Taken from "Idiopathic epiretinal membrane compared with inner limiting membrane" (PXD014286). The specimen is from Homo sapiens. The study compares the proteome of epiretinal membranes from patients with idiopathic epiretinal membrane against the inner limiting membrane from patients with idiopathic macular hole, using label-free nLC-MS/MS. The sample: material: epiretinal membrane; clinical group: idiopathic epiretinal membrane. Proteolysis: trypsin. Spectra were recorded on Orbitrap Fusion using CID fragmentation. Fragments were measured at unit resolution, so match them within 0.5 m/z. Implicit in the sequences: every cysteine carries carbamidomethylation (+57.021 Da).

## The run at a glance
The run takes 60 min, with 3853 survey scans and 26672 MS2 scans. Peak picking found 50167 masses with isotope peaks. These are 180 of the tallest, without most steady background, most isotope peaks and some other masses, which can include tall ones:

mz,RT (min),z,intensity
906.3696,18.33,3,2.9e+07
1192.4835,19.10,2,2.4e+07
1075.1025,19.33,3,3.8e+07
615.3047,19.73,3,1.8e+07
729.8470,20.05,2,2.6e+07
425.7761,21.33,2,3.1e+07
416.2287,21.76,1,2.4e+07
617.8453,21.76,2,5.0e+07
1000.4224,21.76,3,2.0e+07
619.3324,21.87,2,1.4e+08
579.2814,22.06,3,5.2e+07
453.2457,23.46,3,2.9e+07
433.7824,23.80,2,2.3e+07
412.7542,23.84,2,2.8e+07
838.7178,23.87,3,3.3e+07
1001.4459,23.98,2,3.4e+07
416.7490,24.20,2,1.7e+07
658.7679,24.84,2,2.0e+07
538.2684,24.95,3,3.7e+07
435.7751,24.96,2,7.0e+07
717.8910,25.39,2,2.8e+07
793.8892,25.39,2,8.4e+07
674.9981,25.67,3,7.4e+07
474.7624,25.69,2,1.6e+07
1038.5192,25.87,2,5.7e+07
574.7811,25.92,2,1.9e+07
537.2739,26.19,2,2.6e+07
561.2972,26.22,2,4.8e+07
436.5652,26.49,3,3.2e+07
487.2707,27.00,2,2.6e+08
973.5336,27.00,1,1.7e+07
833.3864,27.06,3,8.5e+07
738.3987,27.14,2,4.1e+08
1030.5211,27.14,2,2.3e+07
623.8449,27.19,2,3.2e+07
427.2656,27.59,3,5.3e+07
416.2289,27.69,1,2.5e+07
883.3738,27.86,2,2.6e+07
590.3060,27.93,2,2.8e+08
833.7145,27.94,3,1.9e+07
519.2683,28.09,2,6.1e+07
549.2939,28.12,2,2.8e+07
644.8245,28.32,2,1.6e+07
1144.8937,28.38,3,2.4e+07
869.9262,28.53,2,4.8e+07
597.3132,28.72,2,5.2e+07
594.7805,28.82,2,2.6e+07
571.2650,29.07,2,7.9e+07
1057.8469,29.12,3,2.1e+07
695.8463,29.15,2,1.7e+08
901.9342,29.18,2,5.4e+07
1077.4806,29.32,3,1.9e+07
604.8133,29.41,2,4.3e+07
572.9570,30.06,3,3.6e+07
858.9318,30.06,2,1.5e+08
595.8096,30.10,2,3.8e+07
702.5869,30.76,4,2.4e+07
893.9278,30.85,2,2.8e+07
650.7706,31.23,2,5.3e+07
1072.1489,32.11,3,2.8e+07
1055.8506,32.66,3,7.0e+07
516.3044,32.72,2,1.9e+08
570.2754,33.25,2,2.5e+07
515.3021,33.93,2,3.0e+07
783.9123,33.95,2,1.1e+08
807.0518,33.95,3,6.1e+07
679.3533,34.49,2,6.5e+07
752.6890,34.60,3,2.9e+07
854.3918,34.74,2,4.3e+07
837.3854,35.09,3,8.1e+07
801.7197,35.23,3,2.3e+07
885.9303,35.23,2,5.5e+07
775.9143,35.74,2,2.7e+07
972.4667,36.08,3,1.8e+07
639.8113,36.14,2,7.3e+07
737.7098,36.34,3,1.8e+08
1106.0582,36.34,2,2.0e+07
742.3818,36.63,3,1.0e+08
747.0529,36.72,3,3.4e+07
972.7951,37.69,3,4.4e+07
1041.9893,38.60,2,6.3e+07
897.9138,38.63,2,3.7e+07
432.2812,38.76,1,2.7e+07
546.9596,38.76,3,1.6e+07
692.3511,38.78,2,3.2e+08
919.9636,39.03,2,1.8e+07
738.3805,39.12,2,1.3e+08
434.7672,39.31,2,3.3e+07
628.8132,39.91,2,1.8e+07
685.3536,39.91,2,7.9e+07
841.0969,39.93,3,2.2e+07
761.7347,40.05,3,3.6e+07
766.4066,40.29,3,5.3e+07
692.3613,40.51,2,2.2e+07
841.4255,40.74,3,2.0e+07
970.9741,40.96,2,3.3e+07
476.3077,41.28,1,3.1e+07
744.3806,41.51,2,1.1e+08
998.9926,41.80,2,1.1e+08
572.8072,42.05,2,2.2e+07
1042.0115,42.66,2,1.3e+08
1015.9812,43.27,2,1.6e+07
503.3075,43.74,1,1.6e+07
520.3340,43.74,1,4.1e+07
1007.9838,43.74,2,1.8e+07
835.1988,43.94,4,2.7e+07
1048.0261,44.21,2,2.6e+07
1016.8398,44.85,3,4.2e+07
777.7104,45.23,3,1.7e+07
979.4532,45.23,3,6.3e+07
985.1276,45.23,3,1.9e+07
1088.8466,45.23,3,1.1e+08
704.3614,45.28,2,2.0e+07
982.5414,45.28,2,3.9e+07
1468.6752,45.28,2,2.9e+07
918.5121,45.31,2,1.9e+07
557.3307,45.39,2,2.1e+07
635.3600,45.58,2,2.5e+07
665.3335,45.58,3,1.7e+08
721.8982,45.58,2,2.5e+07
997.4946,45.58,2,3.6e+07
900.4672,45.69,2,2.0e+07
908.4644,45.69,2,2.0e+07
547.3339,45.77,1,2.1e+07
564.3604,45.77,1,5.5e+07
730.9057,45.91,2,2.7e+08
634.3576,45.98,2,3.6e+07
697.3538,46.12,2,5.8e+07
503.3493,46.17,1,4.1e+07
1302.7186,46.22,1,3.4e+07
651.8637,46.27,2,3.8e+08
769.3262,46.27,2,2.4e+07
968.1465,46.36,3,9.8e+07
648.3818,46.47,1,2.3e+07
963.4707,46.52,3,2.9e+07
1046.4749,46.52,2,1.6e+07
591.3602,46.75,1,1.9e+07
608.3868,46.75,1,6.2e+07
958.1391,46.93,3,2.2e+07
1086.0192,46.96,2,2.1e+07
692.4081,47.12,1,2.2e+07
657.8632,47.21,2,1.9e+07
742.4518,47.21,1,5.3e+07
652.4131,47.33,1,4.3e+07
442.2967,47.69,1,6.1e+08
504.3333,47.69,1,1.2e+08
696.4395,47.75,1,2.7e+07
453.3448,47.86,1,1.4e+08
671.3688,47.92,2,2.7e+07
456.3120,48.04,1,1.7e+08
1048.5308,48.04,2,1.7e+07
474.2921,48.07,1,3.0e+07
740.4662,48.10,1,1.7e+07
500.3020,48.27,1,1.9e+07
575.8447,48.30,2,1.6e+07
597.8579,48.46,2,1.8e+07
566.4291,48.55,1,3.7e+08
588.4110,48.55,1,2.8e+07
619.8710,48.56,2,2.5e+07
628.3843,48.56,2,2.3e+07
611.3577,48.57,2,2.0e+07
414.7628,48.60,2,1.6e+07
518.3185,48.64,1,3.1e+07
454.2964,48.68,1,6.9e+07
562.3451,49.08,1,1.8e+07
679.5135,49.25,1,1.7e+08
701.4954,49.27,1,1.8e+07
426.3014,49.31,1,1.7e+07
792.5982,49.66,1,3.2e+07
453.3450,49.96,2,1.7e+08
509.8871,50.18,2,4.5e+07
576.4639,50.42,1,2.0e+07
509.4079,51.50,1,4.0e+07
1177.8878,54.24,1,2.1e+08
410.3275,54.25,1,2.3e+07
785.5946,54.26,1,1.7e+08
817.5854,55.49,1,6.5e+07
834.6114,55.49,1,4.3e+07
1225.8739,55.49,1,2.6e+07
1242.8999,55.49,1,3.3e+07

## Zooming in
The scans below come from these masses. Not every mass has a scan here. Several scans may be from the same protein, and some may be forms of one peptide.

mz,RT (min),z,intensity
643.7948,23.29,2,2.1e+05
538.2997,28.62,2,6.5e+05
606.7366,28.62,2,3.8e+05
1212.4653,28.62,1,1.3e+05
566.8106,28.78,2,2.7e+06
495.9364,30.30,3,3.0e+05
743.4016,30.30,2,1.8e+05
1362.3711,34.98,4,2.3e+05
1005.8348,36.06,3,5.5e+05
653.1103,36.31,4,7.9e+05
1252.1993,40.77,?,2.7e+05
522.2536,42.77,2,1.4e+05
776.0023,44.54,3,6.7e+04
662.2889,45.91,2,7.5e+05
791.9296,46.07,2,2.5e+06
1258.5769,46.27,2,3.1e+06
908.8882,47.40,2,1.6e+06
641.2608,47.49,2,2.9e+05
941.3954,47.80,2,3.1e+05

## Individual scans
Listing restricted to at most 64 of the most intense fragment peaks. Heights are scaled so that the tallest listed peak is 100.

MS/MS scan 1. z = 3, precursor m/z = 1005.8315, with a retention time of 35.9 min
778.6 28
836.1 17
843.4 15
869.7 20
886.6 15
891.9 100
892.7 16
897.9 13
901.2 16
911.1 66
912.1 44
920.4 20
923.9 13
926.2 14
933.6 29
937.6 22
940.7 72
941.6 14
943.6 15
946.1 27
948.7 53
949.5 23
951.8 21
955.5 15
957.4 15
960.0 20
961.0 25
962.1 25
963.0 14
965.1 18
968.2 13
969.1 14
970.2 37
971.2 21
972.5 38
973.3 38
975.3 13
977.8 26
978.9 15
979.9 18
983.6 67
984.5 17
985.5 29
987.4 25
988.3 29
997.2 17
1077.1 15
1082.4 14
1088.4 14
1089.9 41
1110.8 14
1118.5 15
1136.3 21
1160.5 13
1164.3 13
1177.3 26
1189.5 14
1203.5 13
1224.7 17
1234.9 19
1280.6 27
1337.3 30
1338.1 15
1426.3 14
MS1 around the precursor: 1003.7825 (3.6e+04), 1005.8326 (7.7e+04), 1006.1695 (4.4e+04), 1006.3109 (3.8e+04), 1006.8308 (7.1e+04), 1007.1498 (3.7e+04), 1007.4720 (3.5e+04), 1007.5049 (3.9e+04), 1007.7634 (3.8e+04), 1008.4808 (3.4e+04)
Fragment matches:
  843.4 y7
  778.6 y15 2+
  940.7 y19 2+
  1089.9 y22 2+ +GLQ
  1337.3 y27 2+
  891.9 y27 3+
  911.1 y28 3+ +G
  836.1 b18 2+
  1118.5 b12-H2O
Candidate sequences:
- GLDGPP[Oxidation]GP[Oxidation]DGLQGPP[Oxidation]GPP[Oxidation]GTSSVAHGFLITR (speculative)
- GLDGP[Oxidation]P[Oxidation]GPDGLQGPP[Oxidation]GPP[Oxidation]GTSSVAHGFLITR (speculative)

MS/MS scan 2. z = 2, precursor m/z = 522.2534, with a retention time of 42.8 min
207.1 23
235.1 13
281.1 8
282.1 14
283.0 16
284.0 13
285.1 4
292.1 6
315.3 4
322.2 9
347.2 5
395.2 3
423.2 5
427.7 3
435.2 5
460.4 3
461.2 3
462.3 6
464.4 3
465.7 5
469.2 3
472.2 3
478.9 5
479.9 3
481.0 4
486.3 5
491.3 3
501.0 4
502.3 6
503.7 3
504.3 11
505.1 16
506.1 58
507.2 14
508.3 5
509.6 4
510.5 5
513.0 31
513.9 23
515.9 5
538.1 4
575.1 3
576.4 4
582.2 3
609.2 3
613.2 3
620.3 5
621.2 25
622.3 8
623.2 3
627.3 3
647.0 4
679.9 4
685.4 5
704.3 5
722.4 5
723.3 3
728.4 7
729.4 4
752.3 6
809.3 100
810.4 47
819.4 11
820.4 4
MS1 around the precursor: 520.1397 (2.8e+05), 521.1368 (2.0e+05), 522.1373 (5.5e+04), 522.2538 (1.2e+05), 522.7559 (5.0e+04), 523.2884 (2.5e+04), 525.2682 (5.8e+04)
Fragment matches:
  322.2 y2 +FR
  435.2 y3 +I
  506.1 y4 +A
  621.2 y5 +D
  752.3 y6 +M
  809.3 y7 +G
  235.1 b2 +SF
  292.1 b3 +G
  423.2 b4 +M
  538.1 b5 +D
  609.2 b6 +A
  722.4 b7 +I
  704.3 b7-H2O
  207.1 a2
  395.2 a4
  513.0 p-H2O 2+
  507.2 y4 M+1
  622.3 y5 M+1
  810.4 y7 M+1
Candidate sequences:
- SFGMDAIFR (firm)

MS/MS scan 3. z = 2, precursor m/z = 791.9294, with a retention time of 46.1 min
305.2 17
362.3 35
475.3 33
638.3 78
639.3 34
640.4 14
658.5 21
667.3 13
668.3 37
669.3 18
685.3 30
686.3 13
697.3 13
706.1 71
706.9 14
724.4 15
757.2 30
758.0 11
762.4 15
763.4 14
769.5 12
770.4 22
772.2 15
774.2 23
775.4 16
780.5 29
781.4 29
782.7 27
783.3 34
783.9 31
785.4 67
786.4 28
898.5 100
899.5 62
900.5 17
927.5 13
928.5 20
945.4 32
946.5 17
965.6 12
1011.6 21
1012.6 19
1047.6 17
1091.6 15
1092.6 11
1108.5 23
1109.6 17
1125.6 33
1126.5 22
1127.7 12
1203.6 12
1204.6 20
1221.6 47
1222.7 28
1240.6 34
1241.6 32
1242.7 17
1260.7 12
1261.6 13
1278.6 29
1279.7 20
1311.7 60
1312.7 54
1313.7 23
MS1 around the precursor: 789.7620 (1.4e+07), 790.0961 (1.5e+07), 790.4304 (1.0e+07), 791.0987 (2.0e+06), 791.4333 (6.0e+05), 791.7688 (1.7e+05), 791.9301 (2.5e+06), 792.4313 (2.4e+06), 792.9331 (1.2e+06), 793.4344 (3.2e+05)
Fragment matches:
  305.2 y3 +SAK
  362.3 y4 +G
  475.3 y5 +L
  638.3 y6 +Y
  785.4 y7 +F
  898.5 y8 +L
  1011.6 y9 +L
  1125.6 y10 +N
  1240.6 y11 +D
  1311.7 y12 +A
  706.1 y13 2+ +V
  685.3 b7
  945.4 b9 +LF
  1108.5 b10 +Y
  1221.6 b11 +L
  1278.6 b12 +G
  667.3 b7-H2O
  668.3 b7-NH3
  781.4 b8-NH3
  927.5 b9-H2O
  928.5 b9-NH3
  1091.6 b10-NH3
  1203.6 b11-H2O
  1204.6 b11-NH3
  1260.7 b12-H2O
  1261.6 b12-NH3
  770.4 a8
  783.9 p-NH3 2+
  639.3 y6 M+1
  669.3 b7-NH3 M+1
  686.3 b7 M+1
  786.4 y7 M+1
  899.5 y8 M+1
  946.5 b9 M+1
  1092.6 b10-NH3 M+1
  1109.6 b10 M+1
  1126.5 y10 M+1
  1222.7 b11 M+1
  1241.6 y11 M+1
  1279.7 b12 M+1
  1312.7 y12 M+1
Candidate sequences:
- TAVADNLLFYLGSAK (firm)

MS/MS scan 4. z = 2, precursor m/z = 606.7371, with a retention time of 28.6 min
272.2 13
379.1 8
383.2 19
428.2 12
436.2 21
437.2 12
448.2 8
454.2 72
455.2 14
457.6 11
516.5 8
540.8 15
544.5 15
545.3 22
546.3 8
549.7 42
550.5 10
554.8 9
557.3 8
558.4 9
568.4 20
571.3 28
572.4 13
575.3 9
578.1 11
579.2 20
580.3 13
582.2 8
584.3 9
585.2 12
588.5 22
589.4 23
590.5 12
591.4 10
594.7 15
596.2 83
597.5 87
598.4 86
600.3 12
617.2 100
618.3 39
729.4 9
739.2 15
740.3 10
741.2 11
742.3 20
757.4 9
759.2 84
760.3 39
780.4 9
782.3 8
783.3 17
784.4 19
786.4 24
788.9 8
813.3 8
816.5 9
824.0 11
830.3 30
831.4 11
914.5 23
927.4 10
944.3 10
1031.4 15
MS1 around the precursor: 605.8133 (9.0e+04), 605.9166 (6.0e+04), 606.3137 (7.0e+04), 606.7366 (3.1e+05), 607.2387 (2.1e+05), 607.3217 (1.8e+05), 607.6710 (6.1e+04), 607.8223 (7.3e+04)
Fragment matches:
  383.2 y3 +NSY
  454.2 y4 +A
  617.2 y5 +Y
  780.4 y6 +Y
  596.2 b5
  759.2 b6 +Y
  830.3 b7 +A
  944.3 b8 +N
  1031.4 b9 +S
  436.2 y4-H2O
  600.3 y5-NH3
  741.2 b6-H2O
  813.3 b7-NH3
  597.5 p-H2O 2+
  455.2 y4 M+1
  618.3 y5 M+1
  760.3 b6 M+1
  831.4 b7 M+1
Candidate sequences:
- GTCNYYANSY (firm)

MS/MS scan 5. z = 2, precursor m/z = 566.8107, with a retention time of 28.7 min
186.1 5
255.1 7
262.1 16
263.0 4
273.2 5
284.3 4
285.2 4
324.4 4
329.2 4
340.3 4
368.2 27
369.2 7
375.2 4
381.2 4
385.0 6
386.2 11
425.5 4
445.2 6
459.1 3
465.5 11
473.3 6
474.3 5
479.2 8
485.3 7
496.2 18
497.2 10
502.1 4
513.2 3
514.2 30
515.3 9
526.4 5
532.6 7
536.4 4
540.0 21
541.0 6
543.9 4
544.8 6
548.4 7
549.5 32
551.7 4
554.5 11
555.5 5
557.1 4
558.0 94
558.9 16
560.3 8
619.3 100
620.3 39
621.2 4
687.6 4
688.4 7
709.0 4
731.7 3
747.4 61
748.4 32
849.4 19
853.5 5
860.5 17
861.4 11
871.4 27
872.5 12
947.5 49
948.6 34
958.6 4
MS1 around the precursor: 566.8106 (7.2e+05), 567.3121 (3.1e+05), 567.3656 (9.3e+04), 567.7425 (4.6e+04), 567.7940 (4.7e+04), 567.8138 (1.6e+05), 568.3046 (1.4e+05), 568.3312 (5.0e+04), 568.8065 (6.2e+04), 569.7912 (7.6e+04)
Fragment matches:
  262.1 y2 +SR
  375.2 y3 +I
  619.3 y5 +PF
  747.4 y6 +Q
  860.5 y7 +I
  947.5 y8 +S
  186.1 b2 +GQ
  273.2 b3 +S
  386.2 b4 +I
  514.2 b5 +Q
  871.4 b8 +PFI
  958.6 b9 +S
  465.5 y8-H2O 2+
  255.1 b3-H2O
  368.2 b4-H2O
  496.2 b5-H2O
  853.5 b8-H2O
  558.0 p-H2O 2+
  515.3 b5 M+1
  620.3 y5 M+1
  748.4 y6 M+1
  861.4 y7 M+1
  872.5 b8 M+1
  948.6 y8 M+1
Candidate sequences:
- GQSIQPFISR (firm)

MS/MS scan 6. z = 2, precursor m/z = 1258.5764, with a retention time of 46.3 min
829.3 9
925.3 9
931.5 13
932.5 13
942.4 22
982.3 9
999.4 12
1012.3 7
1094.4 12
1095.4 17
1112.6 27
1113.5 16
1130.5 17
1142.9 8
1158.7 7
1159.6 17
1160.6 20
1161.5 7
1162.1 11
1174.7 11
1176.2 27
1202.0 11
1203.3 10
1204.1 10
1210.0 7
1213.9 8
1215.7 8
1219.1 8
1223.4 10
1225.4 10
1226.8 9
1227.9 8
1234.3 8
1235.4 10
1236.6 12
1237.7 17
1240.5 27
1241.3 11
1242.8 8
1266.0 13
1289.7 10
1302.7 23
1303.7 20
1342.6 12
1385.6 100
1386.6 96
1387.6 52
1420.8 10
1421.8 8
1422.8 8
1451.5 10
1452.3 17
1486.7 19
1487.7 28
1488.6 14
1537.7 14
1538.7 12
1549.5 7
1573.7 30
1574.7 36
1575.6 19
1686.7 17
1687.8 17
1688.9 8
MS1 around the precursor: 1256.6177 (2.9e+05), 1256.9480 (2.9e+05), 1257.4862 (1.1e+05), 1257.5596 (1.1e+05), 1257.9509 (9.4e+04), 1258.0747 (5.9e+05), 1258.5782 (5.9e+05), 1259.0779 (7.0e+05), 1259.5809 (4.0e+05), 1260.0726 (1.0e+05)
Fragment matches:
  931.5 y8
  1159.6 y10 +PM
  1385.6 y12 +PE
  1486.7 y13 +T
  1573.7 y14 +S
  1686.7 y15 +L
  829.3 b6
  942.4 b7 +L
  1130.5 b9 +ST
  925.3 b7-NH3
  1012.3 b8-NH3
  1386.6 y12 M+1
  1574.7 y14 M+1
  1687.8 y15 M+1
Candidate sequences:
- NDYSYWLSTPEPMPMSMQPLK picked at isotope +1 (good)

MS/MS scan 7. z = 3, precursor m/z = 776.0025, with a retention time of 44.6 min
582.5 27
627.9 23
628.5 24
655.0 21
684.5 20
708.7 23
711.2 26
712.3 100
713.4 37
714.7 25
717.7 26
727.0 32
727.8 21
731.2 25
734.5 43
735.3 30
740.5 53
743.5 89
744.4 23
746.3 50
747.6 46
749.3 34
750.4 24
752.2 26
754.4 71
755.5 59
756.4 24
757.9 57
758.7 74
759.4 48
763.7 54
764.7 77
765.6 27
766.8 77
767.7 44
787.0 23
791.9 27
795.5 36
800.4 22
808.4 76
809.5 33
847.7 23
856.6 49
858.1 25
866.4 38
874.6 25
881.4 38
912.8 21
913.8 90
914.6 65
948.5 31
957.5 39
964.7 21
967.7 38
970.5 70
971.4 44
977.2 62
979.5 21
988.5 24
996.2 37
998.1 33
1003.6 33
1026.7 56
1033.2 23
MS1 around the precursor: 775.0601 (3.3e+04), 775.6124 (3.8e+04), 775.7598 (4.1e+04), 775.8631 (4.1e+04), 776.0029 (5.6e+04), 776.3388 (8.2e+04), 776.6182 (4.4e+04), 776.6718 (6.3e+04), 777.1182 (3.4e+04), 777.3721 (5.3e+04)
Fragment matches:
  754.4 y6
  655.0 y11 2+
  808.4 y13 2+ +FC
  996.2 y16 2+ +PFM
  711.2 b6
  787.0 b13 2+
  1033.2 b17 2+
Candidate sequences:
- STM[Oxidation]PFMFCNINNVCNFASR (speculative)
- STMPFM[Oxidation]FCNINNVCNFASR (speculative)
- STMP[Oxidation]FMFCNINNVCNFASR (speculative)

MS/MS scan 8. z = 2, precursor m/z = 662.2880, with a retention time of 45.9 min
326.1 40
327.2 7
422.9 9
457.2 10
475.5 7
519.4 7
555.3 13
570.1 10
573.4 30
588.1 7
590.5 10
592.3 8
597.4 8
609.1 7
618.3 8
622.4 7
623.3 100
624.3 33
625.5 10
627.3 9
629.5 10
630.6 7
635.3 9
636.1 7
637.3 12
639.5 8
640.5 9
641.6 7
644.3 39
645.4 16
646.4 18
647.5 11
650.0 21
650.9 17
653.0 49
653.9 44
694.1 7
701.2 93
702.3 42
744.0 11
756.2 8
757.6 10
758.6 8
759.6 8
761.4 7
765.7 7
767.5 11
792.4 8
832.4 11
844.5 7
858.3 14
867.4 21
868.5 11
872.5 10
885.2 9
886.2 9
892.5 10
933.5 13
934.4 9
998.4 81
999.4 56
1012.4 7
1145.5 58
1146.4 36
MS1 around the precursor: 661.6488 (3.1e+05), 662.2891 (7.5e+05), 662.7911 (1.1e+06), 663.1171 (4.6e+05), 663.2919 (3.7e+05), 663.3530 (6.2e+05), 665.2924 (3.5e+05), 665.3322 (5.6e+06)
Fragment matches:
  326.1 y2 +FC
  457.2 y3 +M
  701.2 y5 +PF
  832.4 y6 +M
  933.5 y7 +T
  623.3 b5
  867.4 b7 +PF
  998.4 b8 +M
  1145.5 b9 +F
  573.4 b9 2+
  653.0 p-H2O 2+
  624.3 b5 M+1
  702.3 y5 M+1
  868.5 b7 M+1
  934.4 y7 M+1
  999.4 b8 M+1
  1146.4 b9 M+1
Candidate sequences:
- RFSTMPFMFC (firm)

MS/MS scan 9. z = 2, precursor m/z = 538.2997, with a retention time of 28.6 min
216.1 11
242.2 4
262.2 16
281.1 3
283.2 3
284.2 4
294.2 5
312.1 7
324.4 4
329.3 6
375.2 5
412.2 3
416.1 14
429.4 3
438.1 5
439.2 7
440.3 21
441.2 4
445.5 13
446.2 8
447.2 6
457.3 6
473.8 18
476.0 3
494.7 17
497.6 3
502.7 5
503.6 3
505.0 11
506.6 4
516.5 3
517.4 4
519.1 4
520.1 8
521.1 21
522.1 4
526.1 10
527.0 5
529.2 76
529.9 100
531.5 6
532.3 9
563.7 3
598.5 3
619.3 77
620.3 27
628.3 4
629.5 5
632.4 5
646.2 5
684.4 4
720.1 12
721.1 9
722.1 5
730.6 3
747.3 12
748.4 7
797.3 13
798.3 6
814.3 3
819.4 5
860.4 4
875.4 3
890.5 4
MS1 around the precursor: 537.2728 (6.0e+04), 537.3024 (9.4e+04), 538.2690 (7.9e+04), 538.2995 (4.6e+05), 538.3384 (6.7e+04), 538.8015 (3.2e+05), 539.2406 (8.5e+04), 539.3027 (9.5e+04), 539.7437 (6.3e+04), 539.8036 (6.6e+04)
Compared with scan 5, the neutral mass is about 57.02 Da lighter. The peaks in common include that scan's y2, y3, y5, y6 and y7. Shifted by that mass: that scan's b3 to 216.1 (b2 here), b4 to 329.3 (b3 here), b5 to 457.3 (b4 here), b8 to 814.3 (b7 here).
Fragment matches:
  262.2 y2 +SR
  375.2 y3 +I
  619.3 y5 +PF
  747.3 y6 +Q
  860.4 y7 +I
  216.1 b2 +QS
  329.3 b3 +I
  457.3 b4 +Q
  814.3 b7 +PFI
  312.1 b3-NH3
  439.2 b4-H2O
  440.3 b4-NH3
  797.3 b7-NH3
  529.2 p-H2O 2+
  441.2 b4-NH3 M+1
  620.3 y5 M+1
  748.4 y6 M+1
  798.3 b7-NH3 M+1
Candidate sequences:
- QSIQPFISR (firm)

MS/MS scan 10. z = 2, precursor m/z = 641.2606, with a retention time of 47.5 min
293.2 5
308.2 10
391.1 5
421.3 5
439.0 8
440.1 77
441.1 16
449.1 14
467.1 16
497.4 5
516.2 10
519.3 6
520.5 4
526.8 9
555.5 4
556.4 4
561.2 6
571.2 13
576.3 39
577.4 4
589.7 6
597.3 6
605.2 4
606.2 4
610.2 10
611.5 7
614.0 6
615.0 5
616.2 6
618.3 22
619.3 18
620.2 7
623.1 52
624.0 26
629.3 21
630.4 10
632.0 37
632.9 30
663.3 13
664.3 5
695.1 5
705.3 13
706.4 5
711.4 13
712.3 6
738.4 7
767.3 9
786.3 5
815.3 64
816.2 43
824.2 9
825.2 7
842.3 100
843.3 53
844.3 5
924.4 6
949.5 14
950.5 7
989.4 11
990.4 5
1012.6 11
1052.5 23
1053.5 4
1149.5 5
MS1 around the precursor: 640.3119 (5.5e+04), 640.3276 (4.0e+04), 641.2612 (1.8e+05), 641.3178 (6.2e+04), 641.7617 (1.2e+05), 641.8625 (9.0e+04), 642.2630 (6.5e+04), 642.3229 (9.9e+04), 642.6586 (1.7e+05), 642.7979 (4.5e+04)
Fragment matches:
  293.2 y2 +CN
  440.1 y3 +F
  571.2 y4 +M
  815.3 y6 +PF
  467.1 b4
  711.4 b6 +PF
  842.3 b7 +M
  989.4 b8 +F
  1149.5 b9 +C
  449.1 b4-H2O
  308.2 a3
  632.0 p-H2O 2+
  441.1 y3 M+1
  712.3 b6 M+1
  816.2 y6 M+1
  843.3 b7 M+1
  990.4 b8 M+1
Candidate sequences:
- FSTMPFMFCN (firm)

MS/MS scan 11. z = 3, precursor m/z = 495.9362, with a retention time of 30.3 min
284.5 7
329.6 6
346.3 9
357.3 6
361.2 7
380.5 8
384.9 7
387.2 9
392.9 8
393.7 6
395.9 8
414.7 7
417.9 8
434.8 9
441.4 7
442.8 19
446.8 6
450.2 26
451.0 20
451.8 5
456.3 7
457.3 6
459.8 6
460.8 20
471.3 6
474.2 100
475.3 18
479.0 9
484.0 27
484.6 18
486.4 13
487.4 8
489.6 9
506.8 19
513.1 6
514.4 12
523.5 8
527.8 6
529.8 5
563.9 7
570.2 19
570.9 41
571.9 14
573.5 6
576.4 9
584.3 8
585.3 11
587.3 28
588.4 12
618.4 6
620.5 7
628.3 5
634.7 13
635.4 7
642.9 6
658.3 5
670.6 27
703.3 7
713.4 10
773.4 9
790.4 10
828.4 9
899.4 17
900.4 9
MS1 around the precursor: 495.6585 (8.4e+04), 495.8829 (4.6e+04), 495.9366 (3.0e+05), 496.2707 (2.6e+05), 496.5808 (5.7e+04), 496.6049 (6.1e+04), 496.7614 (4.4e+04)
Fragment matches:
  387.2 y3 +LVR
  474.2 y4 +S
  587.3 y5 +L
  899.4 b8
  450.2 b8 2+
  506.8 b9 2+ +L
  456.3 y4-H2O
  475.3 y4 M+1
  588.4 y5 M+1
  900.4 b8 M+1
Candidate sequences:
- EAQELEAQLSLVR (firm)

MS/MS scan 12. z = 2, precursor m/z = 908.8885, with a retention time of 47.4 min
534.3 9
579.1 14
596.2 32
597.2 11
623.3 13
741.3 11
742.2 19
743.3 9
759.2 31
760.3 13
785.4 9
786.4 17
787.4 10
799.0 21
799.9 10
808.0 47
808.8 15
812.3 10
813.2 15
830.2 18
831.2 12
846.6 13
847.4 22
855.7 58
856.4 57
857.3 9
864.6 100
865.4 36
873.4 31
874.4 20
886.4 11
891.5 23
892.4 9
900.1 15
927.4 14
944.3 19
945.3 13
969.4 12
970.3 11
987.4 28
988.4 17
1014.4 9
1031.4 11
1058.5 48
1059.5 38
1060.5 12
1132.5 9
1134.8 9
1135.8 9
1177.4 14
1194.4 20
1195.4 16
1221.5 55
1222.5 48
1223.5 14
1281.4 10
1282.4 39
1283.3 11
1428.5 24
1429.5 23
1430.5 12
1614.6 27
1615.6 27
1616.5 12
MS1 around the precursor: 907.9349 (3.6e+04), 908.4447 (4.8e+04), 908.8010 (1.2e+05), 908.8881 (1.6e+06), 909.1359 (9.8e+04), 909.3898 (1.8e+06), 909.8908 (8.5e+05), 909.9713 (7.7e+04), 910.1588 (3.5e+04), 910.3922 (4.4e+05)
Compared with scan 4, this peptide measures about 604.30 Da heavier. Shared peaks include scan 4's b5, b6, b7, b8 and b9. Shifted by that mass: scan 4's y3 to 987.4 (y8 here), y4 to 1058.5 (y9 here), y5 to 1221.5 (y10 here).
Fragment matches:
  623.3 y5
  786.4 y6 +Y
  873.4 y7 +S
  987.4 y8 +N
  1058.5 y9 +A
  1221.5 y10 +Y
  596.2 b5
  759.2 b6 +Y
  830.2 b7 +A
  944.3 b8 +N
  1031.4 b9 +S
  1194.4 b10 +Y
  1281.4 b11 +S
  1428.5 b12 +F
  1614.6 b13 +W
  969.4 y8-H2O
  579.1 b5-NH3
  741.3 b6-H2O
  742.2 b6-NH3
  812.3 b7-H2O
  813.2 b7-NH3
  927.4 b8-NH3
  1014.4 b9-NH3
  1177.4 b10-NH3
  900.1 p-H2O 2+
  597.2 b5 M+1
  743.3 b6-NH3 M+1
  760.3 b6 M+1
  787.4 y6 M+1
  831.2 b7 M+1
  874.4 y7 M+1
  945.3 b8 M+1
  988.4 y8 M+1
  1059.5 y9 M+1
  1195.4 b10 M+1
  1222.5 y10 M+1
  1429.5 b12 M+1
  1615.6 b13 M+1
Candidate sequences:
- GTCNYYANSYSFWLA (firm)

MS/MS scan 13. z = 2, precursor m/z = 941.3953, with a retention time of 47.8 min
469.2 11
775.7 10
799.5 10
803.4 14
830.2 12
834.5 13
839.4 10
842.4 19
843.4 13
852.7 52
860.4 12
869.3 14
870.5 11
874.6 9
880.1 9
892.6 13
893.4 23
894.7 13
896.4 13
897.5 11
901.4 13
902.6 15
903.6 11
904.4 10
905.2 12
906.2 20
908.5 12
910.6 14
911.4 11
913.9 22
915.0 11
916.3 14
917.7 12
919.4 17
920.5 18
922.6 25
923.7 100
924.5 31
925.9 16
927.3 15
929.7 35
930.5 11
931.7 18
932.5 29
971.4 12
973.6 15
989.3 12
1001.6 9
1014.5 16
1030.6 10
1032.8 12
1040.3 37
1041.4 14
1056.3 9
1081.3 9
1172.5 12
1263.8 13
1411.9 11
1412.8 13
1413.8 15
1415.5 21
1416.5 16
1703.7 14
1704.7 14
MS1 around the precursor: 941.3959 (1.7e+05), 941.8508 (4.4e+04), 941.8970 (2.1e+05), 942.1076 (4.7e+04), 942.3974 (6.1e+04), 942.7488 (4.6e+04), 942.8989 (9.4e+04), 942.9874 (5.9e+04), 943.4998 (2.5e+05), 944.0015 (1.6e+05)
Against scan 10, the neutral mass is about 600.27 Da heavier. Shared peaks include that scan's b7 and b8. Shifted by that mass: that scan's y2 to 893.4 (y7 here), y3 to 1040.3 (y8 here), y6 to 1415.5 (y11 here).
Fragment matches:
  893.4 y7
  1040.3 y8 +F
  1415.5 y11 +PFM
  842.4 b7
  989.3 b8 +F
  1703.7 b14
  971.4 b8-H2O
  932.5 p-H2O 2+
  843.4 b7 M+1
  1041.4 y8 M+1
  1416.5 y11 M+1
  1704.7 b14 M+1
Candidate sequences:
- FSTMPFMFCNINNVC (fair)

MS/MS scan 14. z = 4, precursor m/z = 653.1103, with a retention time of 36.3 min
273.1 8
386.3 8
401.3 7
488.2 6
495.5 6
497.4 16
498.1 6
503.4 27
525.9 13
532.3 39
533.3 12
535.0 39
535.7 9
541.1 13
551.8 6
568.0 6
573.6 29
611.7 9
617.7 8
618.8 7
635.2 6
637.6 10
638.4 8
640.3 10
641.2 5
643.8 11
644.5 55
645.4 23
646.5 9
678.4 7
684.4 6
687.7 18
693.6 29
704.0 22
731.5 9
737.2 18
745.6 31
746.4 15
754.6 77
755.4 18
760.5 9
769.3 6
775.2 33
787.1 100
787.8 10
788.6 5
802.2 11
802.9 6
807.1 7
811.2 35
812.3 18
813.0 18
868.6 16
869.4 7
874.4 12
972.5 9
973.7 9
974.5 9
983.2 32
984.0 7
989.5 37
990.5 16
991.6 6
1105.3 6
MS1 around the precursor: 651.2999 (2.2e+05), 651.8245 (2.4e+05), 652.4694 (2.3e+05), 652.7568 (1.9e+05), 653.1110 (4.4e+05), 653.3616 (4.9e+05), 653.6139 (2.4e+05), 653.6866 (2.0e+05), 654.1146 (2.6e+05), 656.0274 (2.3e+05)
Fragment matches:
  989.5 y8
  495.5 y8 2+
  754.6 y12 2+
  868.6 y14 2+ +VK
  775.2 b6
  874.4 b7 +V
  973.7 b8 +V
  811.2 b13 2+
  541.1 b13 3+
  990.5 y8 M+1
Candidate sequences:
- EYLRVNVVKTCEEILNYVLVR (good)

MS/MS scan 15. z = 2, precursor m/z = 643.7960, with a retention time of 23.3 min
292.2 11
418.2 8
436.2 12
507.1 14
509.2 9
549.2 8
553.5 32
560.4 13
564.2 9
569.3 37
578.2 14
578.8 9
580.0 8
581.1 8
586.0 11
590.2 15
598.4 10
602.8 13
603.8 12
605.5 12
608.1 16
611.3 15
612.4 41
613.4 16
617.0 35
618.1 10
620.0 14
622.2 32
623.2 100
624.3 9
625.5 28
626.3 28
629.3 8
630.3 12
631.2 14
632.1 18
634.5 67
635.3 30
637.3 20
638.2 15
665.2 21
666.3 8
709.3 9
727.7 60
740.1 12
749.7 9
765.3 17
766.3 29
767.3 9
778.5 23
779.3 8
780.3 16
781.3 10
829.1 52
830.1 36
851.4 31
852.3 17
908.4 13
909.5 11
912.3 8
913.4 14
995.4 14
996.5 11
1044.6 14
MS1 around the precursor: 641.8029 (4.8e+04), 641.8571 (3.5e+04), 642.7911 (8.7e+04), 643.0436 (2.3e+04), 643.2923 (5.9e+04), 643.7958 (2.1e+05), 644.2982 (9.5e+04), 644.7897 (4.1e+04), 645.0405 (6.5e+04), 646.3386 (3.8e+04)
Fragment matches:
  292.2 y2 +CL
  436.2 y4 +GS
  507.1 y5 +A
  608.1 y6 +T
  665.2 y7 +G
  509.2 b5
  622.2 b6 +L
  780.3 b8 +GT
  851.4 b9 +A
  908.4 b10 +G
  995.4 b11 +S
  634.5 p-H2O 2+
  666.3 y7 M+1
  781.3 b8 M+1
  852.3 b9 M+1
  996.5 b11 M+1
Candidate sequences:
- AHGQDLGTAGSCL (firm)

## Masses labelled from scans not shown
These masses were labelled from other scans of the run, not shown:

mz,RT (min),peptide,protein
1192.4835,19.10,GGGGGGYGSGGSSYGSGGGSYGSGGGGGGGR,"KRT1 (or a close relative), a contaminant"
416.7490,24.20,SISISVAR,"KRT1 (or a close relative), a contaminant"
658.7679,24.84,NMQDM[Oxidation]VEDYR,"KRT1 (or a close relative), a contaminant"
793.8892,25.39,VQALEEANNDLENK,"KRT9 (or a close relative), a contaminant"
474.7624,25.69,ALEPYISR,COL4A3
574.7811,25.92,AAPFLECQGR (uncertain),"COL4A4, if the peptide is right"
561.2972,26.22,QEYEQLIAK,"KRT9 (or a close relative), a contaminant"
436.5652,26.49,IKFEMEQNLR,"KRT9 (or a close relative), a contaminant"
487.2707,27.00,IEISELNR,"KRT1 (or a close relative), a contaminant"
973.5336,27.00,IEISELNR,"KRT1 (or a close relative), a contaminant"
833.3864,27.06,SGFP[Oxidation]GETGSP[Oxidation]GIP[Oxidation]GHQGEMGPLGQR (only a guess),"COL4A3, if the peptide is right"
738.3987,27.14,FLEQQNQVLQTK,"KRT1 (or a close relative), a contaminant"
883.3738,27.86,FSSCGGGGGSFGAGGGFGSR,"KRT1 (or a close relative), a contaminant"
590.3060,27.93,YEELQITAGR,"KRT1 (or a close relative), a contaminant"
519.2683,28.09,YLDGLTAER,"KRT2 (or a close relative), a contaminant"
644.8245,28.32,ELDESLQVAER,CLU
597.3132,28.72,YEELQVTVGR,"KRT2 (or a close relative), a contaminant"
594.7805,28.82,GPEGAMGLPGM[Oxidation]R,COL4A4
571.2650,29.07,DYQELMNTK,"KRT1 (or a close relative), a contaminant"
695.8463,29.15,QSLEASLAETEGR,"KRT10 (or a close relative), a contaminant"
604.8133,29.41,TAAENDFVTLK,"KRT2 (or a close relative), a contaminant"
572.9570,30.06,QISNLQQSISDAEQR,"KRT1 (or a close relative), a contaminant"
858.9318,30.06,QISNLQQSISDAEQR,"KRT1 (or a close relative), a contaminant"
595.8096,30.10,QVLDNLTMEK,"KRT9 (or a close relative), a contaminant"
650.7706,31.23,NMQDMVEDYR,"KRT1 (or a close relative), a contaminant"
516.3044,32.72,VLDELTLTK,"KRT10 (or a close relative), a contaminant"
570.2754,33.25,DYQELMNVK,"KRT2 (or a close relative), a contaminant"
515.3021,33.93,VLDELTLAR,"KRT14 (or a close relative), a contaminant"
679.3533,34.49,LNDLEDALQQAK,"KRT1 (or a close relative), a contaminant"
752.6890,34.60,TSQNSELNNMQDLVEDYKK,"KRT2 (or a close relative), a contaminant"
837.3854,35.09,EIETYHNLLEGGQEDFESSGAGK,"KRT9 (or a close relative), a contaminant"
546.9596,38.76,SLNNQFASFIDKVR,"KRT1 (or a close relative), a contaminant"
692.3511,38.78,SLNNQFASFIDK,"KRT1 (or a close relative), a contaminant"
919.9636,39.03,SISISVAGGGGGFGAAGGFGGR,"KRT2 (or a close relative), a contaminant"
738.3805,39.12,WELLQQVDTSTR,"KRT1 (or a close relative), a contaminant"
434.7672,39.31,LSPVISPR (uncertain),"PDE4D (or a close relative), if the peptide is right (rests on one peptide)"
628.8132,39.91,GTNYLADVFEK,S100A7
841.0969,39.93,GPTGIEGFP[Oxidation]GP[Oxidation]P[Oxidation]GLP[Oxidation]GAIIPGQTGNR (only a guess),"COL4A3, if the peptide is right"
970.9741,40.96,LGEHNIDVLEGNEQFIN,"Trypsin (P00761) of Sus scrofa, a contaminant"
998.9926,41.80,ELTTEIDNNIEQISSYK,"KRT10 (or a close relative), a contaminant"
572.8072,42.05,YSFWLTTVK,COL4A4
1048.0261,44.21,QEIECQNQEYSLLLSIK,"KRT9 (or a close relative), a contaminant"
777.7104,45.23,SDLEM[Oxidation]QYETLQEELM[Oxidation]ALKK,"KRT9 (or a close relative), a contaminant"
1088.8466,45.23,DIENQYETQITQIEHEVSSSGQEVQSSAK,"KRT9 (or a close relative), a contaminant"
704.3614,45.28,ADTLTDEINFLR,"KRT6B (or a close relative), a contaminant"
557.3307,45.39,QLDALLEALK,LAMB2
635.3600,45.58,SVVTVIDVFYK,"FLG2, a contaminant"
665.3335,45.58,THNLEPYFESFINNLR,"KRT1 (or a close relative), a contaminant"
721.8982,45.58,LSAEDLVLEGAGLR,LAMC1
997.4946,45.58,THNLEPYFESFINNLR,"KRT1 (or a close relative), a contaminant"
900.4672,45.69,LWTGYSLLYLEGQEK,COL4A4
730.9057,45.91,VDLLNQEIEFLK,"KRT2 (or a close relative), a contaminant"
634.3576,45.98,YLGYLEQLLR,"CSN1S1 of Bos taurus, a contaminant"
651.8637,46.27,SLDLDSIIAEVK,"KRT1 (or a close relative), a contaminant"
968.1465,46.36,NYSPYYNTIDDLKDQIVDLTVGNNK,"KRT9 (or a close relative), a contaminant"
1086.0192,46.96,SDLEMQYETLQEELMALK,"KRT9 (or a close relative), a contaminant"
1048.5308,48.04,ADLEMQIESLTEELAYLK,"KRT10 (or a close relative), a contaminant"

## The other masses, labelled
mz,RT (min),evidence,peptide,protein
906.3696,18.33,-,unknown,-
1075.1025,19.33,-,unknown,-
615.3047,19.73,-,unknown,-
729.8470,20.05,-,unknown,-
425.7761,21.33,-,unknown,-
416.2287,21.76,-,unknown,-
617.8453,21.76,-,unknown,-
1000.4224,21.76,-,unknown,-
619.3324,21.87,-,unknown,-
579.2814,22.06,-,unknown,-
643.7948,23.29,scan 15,AHGQDLGTAGSCL,COL4A5 (or a close relative)
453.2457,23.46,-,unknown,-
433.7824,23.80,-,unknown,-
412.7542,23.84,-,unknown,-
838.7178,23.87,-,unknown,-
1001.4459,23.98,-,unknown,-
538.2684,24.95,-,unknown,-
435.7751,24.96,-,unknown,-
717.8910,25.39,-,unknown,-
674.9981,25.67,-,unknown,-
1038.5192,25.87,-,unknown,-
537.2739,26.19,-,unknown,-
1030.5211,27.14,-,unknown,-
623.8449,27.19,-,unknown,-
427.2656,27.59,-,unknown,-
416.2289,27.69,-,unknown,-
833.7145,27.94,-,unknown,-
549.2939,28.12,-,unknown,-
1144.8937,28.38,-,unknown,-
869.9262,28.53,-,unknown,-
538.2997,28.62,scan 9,QSIQPFISR,COL4A5
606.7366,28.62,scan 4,GTCNYYANSY,COL4A5
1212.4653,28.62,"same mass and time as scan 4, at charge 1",GTCNYYANSY,COL4A5
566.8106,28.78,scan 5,GQSIQPFISR,COL4A5
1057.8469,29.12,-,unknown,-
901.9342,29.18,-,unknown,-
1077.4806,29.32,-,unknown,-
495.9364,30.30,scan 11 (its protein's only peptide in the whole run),EAQELEAQLSLVR,PLEKHM2 (rests on one peptide)
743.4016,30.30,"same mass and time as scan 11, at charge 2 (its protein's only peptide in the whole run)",EAQELEAQLSLVR,PLEKHM2 (rests on one peptide)
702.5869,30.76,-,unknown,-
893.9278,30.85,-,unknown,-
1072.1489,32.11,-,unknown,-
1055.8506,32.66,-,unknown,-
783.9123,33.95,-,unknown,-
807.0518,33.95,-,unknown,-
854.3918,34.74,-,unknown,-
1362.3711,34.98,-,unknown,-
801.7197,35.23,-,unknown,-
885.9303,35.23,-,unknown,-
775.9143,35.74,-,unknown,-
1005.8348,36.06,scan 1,GLDGPP[Oxidation]GP[Oxidation]DGLQGPP[Oxidation]GPP[Oxidation]GTSSVAHGFLITR (only a guess),"COL4A5, if the peptide is right"
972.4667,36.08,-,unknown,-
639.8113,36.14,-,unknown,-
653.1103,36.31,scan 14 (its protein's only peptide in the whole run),EYLRVNVVKTCEEILNYVLVR,REC8 (rests on one peptide)
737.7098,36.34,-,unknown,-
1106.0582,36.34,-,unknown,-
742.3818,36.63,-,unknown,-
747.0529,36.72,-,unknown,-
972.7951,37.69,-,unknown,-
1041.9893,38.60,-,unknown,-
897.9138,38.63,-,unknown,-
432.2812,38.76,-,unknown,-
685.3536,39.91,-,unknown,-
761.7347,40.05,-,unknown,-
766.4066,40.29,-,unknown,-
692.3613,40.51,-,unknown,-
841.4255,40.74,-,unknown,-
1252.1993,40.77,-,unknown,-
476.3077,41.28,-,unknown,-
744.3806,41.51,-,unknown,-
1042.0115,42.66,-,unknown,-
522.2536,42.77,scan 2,SFGMDAIFR,LAMA2
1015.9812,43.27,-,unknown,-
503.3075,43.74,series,"likely a PEG-type polymer or detergent, one of a series 44.026 Da apart in neutral mass",-
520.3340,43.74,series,"likely a PEG-type polymer or detergent, one of a series 44.026 Da apart in neutral mass",-
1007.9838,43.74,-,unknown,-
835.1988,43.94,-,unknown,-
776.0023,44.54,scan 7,STM[Oxidation]PFMFCNINNVCNFASR (only a guess),"COL4A5, if the peptide is right"
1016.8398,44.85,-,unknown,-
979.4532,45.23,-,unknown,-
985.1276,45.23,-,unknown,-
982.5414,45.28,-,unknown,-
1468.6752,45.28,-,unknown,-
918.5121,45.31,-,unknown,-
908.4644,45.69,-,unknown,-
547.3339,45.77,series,"likely a PEG-type polymer or detergent, one of a series 44.026 Da apart in neutral mass",-
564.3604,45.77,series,"likely a PEG-type polymer or detergent, one of a series 44.026 Da apart in neutral mass",-
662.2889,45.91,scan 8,RFSTMPFMFC,COL4A5
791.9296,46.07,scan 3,TAVADNLLFYLGSAK,LAMA2
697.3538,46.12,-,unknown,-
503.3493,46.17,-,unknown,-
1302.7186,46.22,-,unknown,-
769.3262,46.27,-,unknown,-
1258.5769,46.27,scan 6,NDYSYWLSTPEPMPMSMQPLK picked at isotope +1,COL4A5
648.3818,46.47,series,"likely a PEG-type polymer or detergent, one of a series 44.026 Da apart in neutral mass",-
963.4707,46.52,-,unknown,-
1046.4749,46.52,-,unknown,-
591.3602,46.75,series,"likely a PEG-type polymer or detergent, one of a series 44.026 Da apart in neutral mass",-
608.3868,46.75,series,"likely a PEG-type polymer or detergent, one of a series 44.026 Da apart in neutral mass",-
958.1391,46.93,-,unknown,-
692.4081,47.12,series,"likely a PEG-type polymer or detergent, one of a series 44.026 Da apart in neutral mass",-
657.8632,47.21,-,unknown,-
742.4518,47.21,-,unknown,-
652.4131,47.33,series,"likely a PEG-type polymer or detergent, one of a series 44.026 Da apart in neutral mass",-
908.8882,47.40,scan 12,GTCNYYANSYSFWLA,COL4A5
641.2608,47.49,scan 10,FSTMPFMFCN,COL4A5
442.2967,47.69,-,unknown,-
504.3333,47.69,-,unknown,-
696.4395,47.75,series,"likely a PEG-type polymer or detergent, one of a series 44.026 Da apart in neutral mass",-
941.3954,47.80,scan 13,FSTMPFMFCNINNVC (uncertain),"COL4A5, if the peptide is right"
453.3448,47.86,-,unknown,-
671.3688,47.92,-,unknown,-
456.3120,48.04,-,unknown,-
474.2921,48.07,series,"likely a PEG-type polymer or detergent, one of a series 44.026 Da apart in neutral mass",-
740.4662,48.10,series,"likely a PEG-type polymer or detergent, one of a series 44.026 Da apart in neutral mass",-
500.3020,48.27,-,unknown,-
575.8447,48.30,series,"likely a PEG-type polymer or detergent, one of a series 44.026 Da apart in neutral mass",-
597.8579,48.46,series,"likely a PEG-type polymer or detergent, one of a series 44.026 Da apart in neutral mass",-
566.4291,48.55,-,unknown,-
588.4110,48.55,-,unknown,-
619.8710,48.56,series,"likely a PEG-type polymer or detergent, one of a series 44.026 Da apart in neutral mass",-
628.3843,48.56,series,"likely a PEG-type polymer or detergent, one of a series 44.026 Da apart in neutral mass",-
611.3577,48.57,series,"likely a PEG-type polymer or detergent, one of a series 44.026 Da apart in neutral mass",-
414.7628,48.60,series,"likely a PEG-type polymer or detergent, one of a series 44.026 Da apart in neutral mass",-
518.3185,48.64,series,"likely a PEG-type polymer or detergent, one of a series 44.026 Da apart in neutral mass",-
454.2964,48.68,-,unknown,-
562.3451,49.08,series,"likely a PEG-type polymer or detergent, one of a series 44.026 Da apart in neutral mass",-
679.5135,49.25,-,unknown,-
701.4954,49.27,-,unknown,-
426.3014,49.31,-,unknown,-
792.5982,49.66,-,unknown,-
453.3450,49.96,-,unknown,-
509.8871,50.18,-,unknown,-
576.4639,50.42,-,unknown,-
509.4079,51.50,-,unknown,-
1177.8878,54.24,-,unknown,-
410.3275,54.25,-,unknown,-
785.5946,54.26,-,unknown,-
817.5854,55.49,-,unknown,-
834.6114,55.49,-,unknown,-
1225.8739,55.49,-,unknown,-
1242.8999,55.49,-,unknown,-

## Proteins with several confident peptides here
- Scans 2 and 3: 2 peptides of Laminin subunit alpha-2 (LAMA2, P24043). These scans cover residues 691-699 and 2176-2190 of its 3122 residues.
- Scans 4, 5, 6, 8, 9, 10, 12 and 15: 8 peptides of Collagen alpha-5(IV) chain (COL4A5, P29400). These scans cover residues 1498-1510, 1512-1522, 1533-1563 and 1636-1650 of its 1685 residues. 1 of the peptides could also come from a close relative. Scans 1, 7 and 13 may belong here too.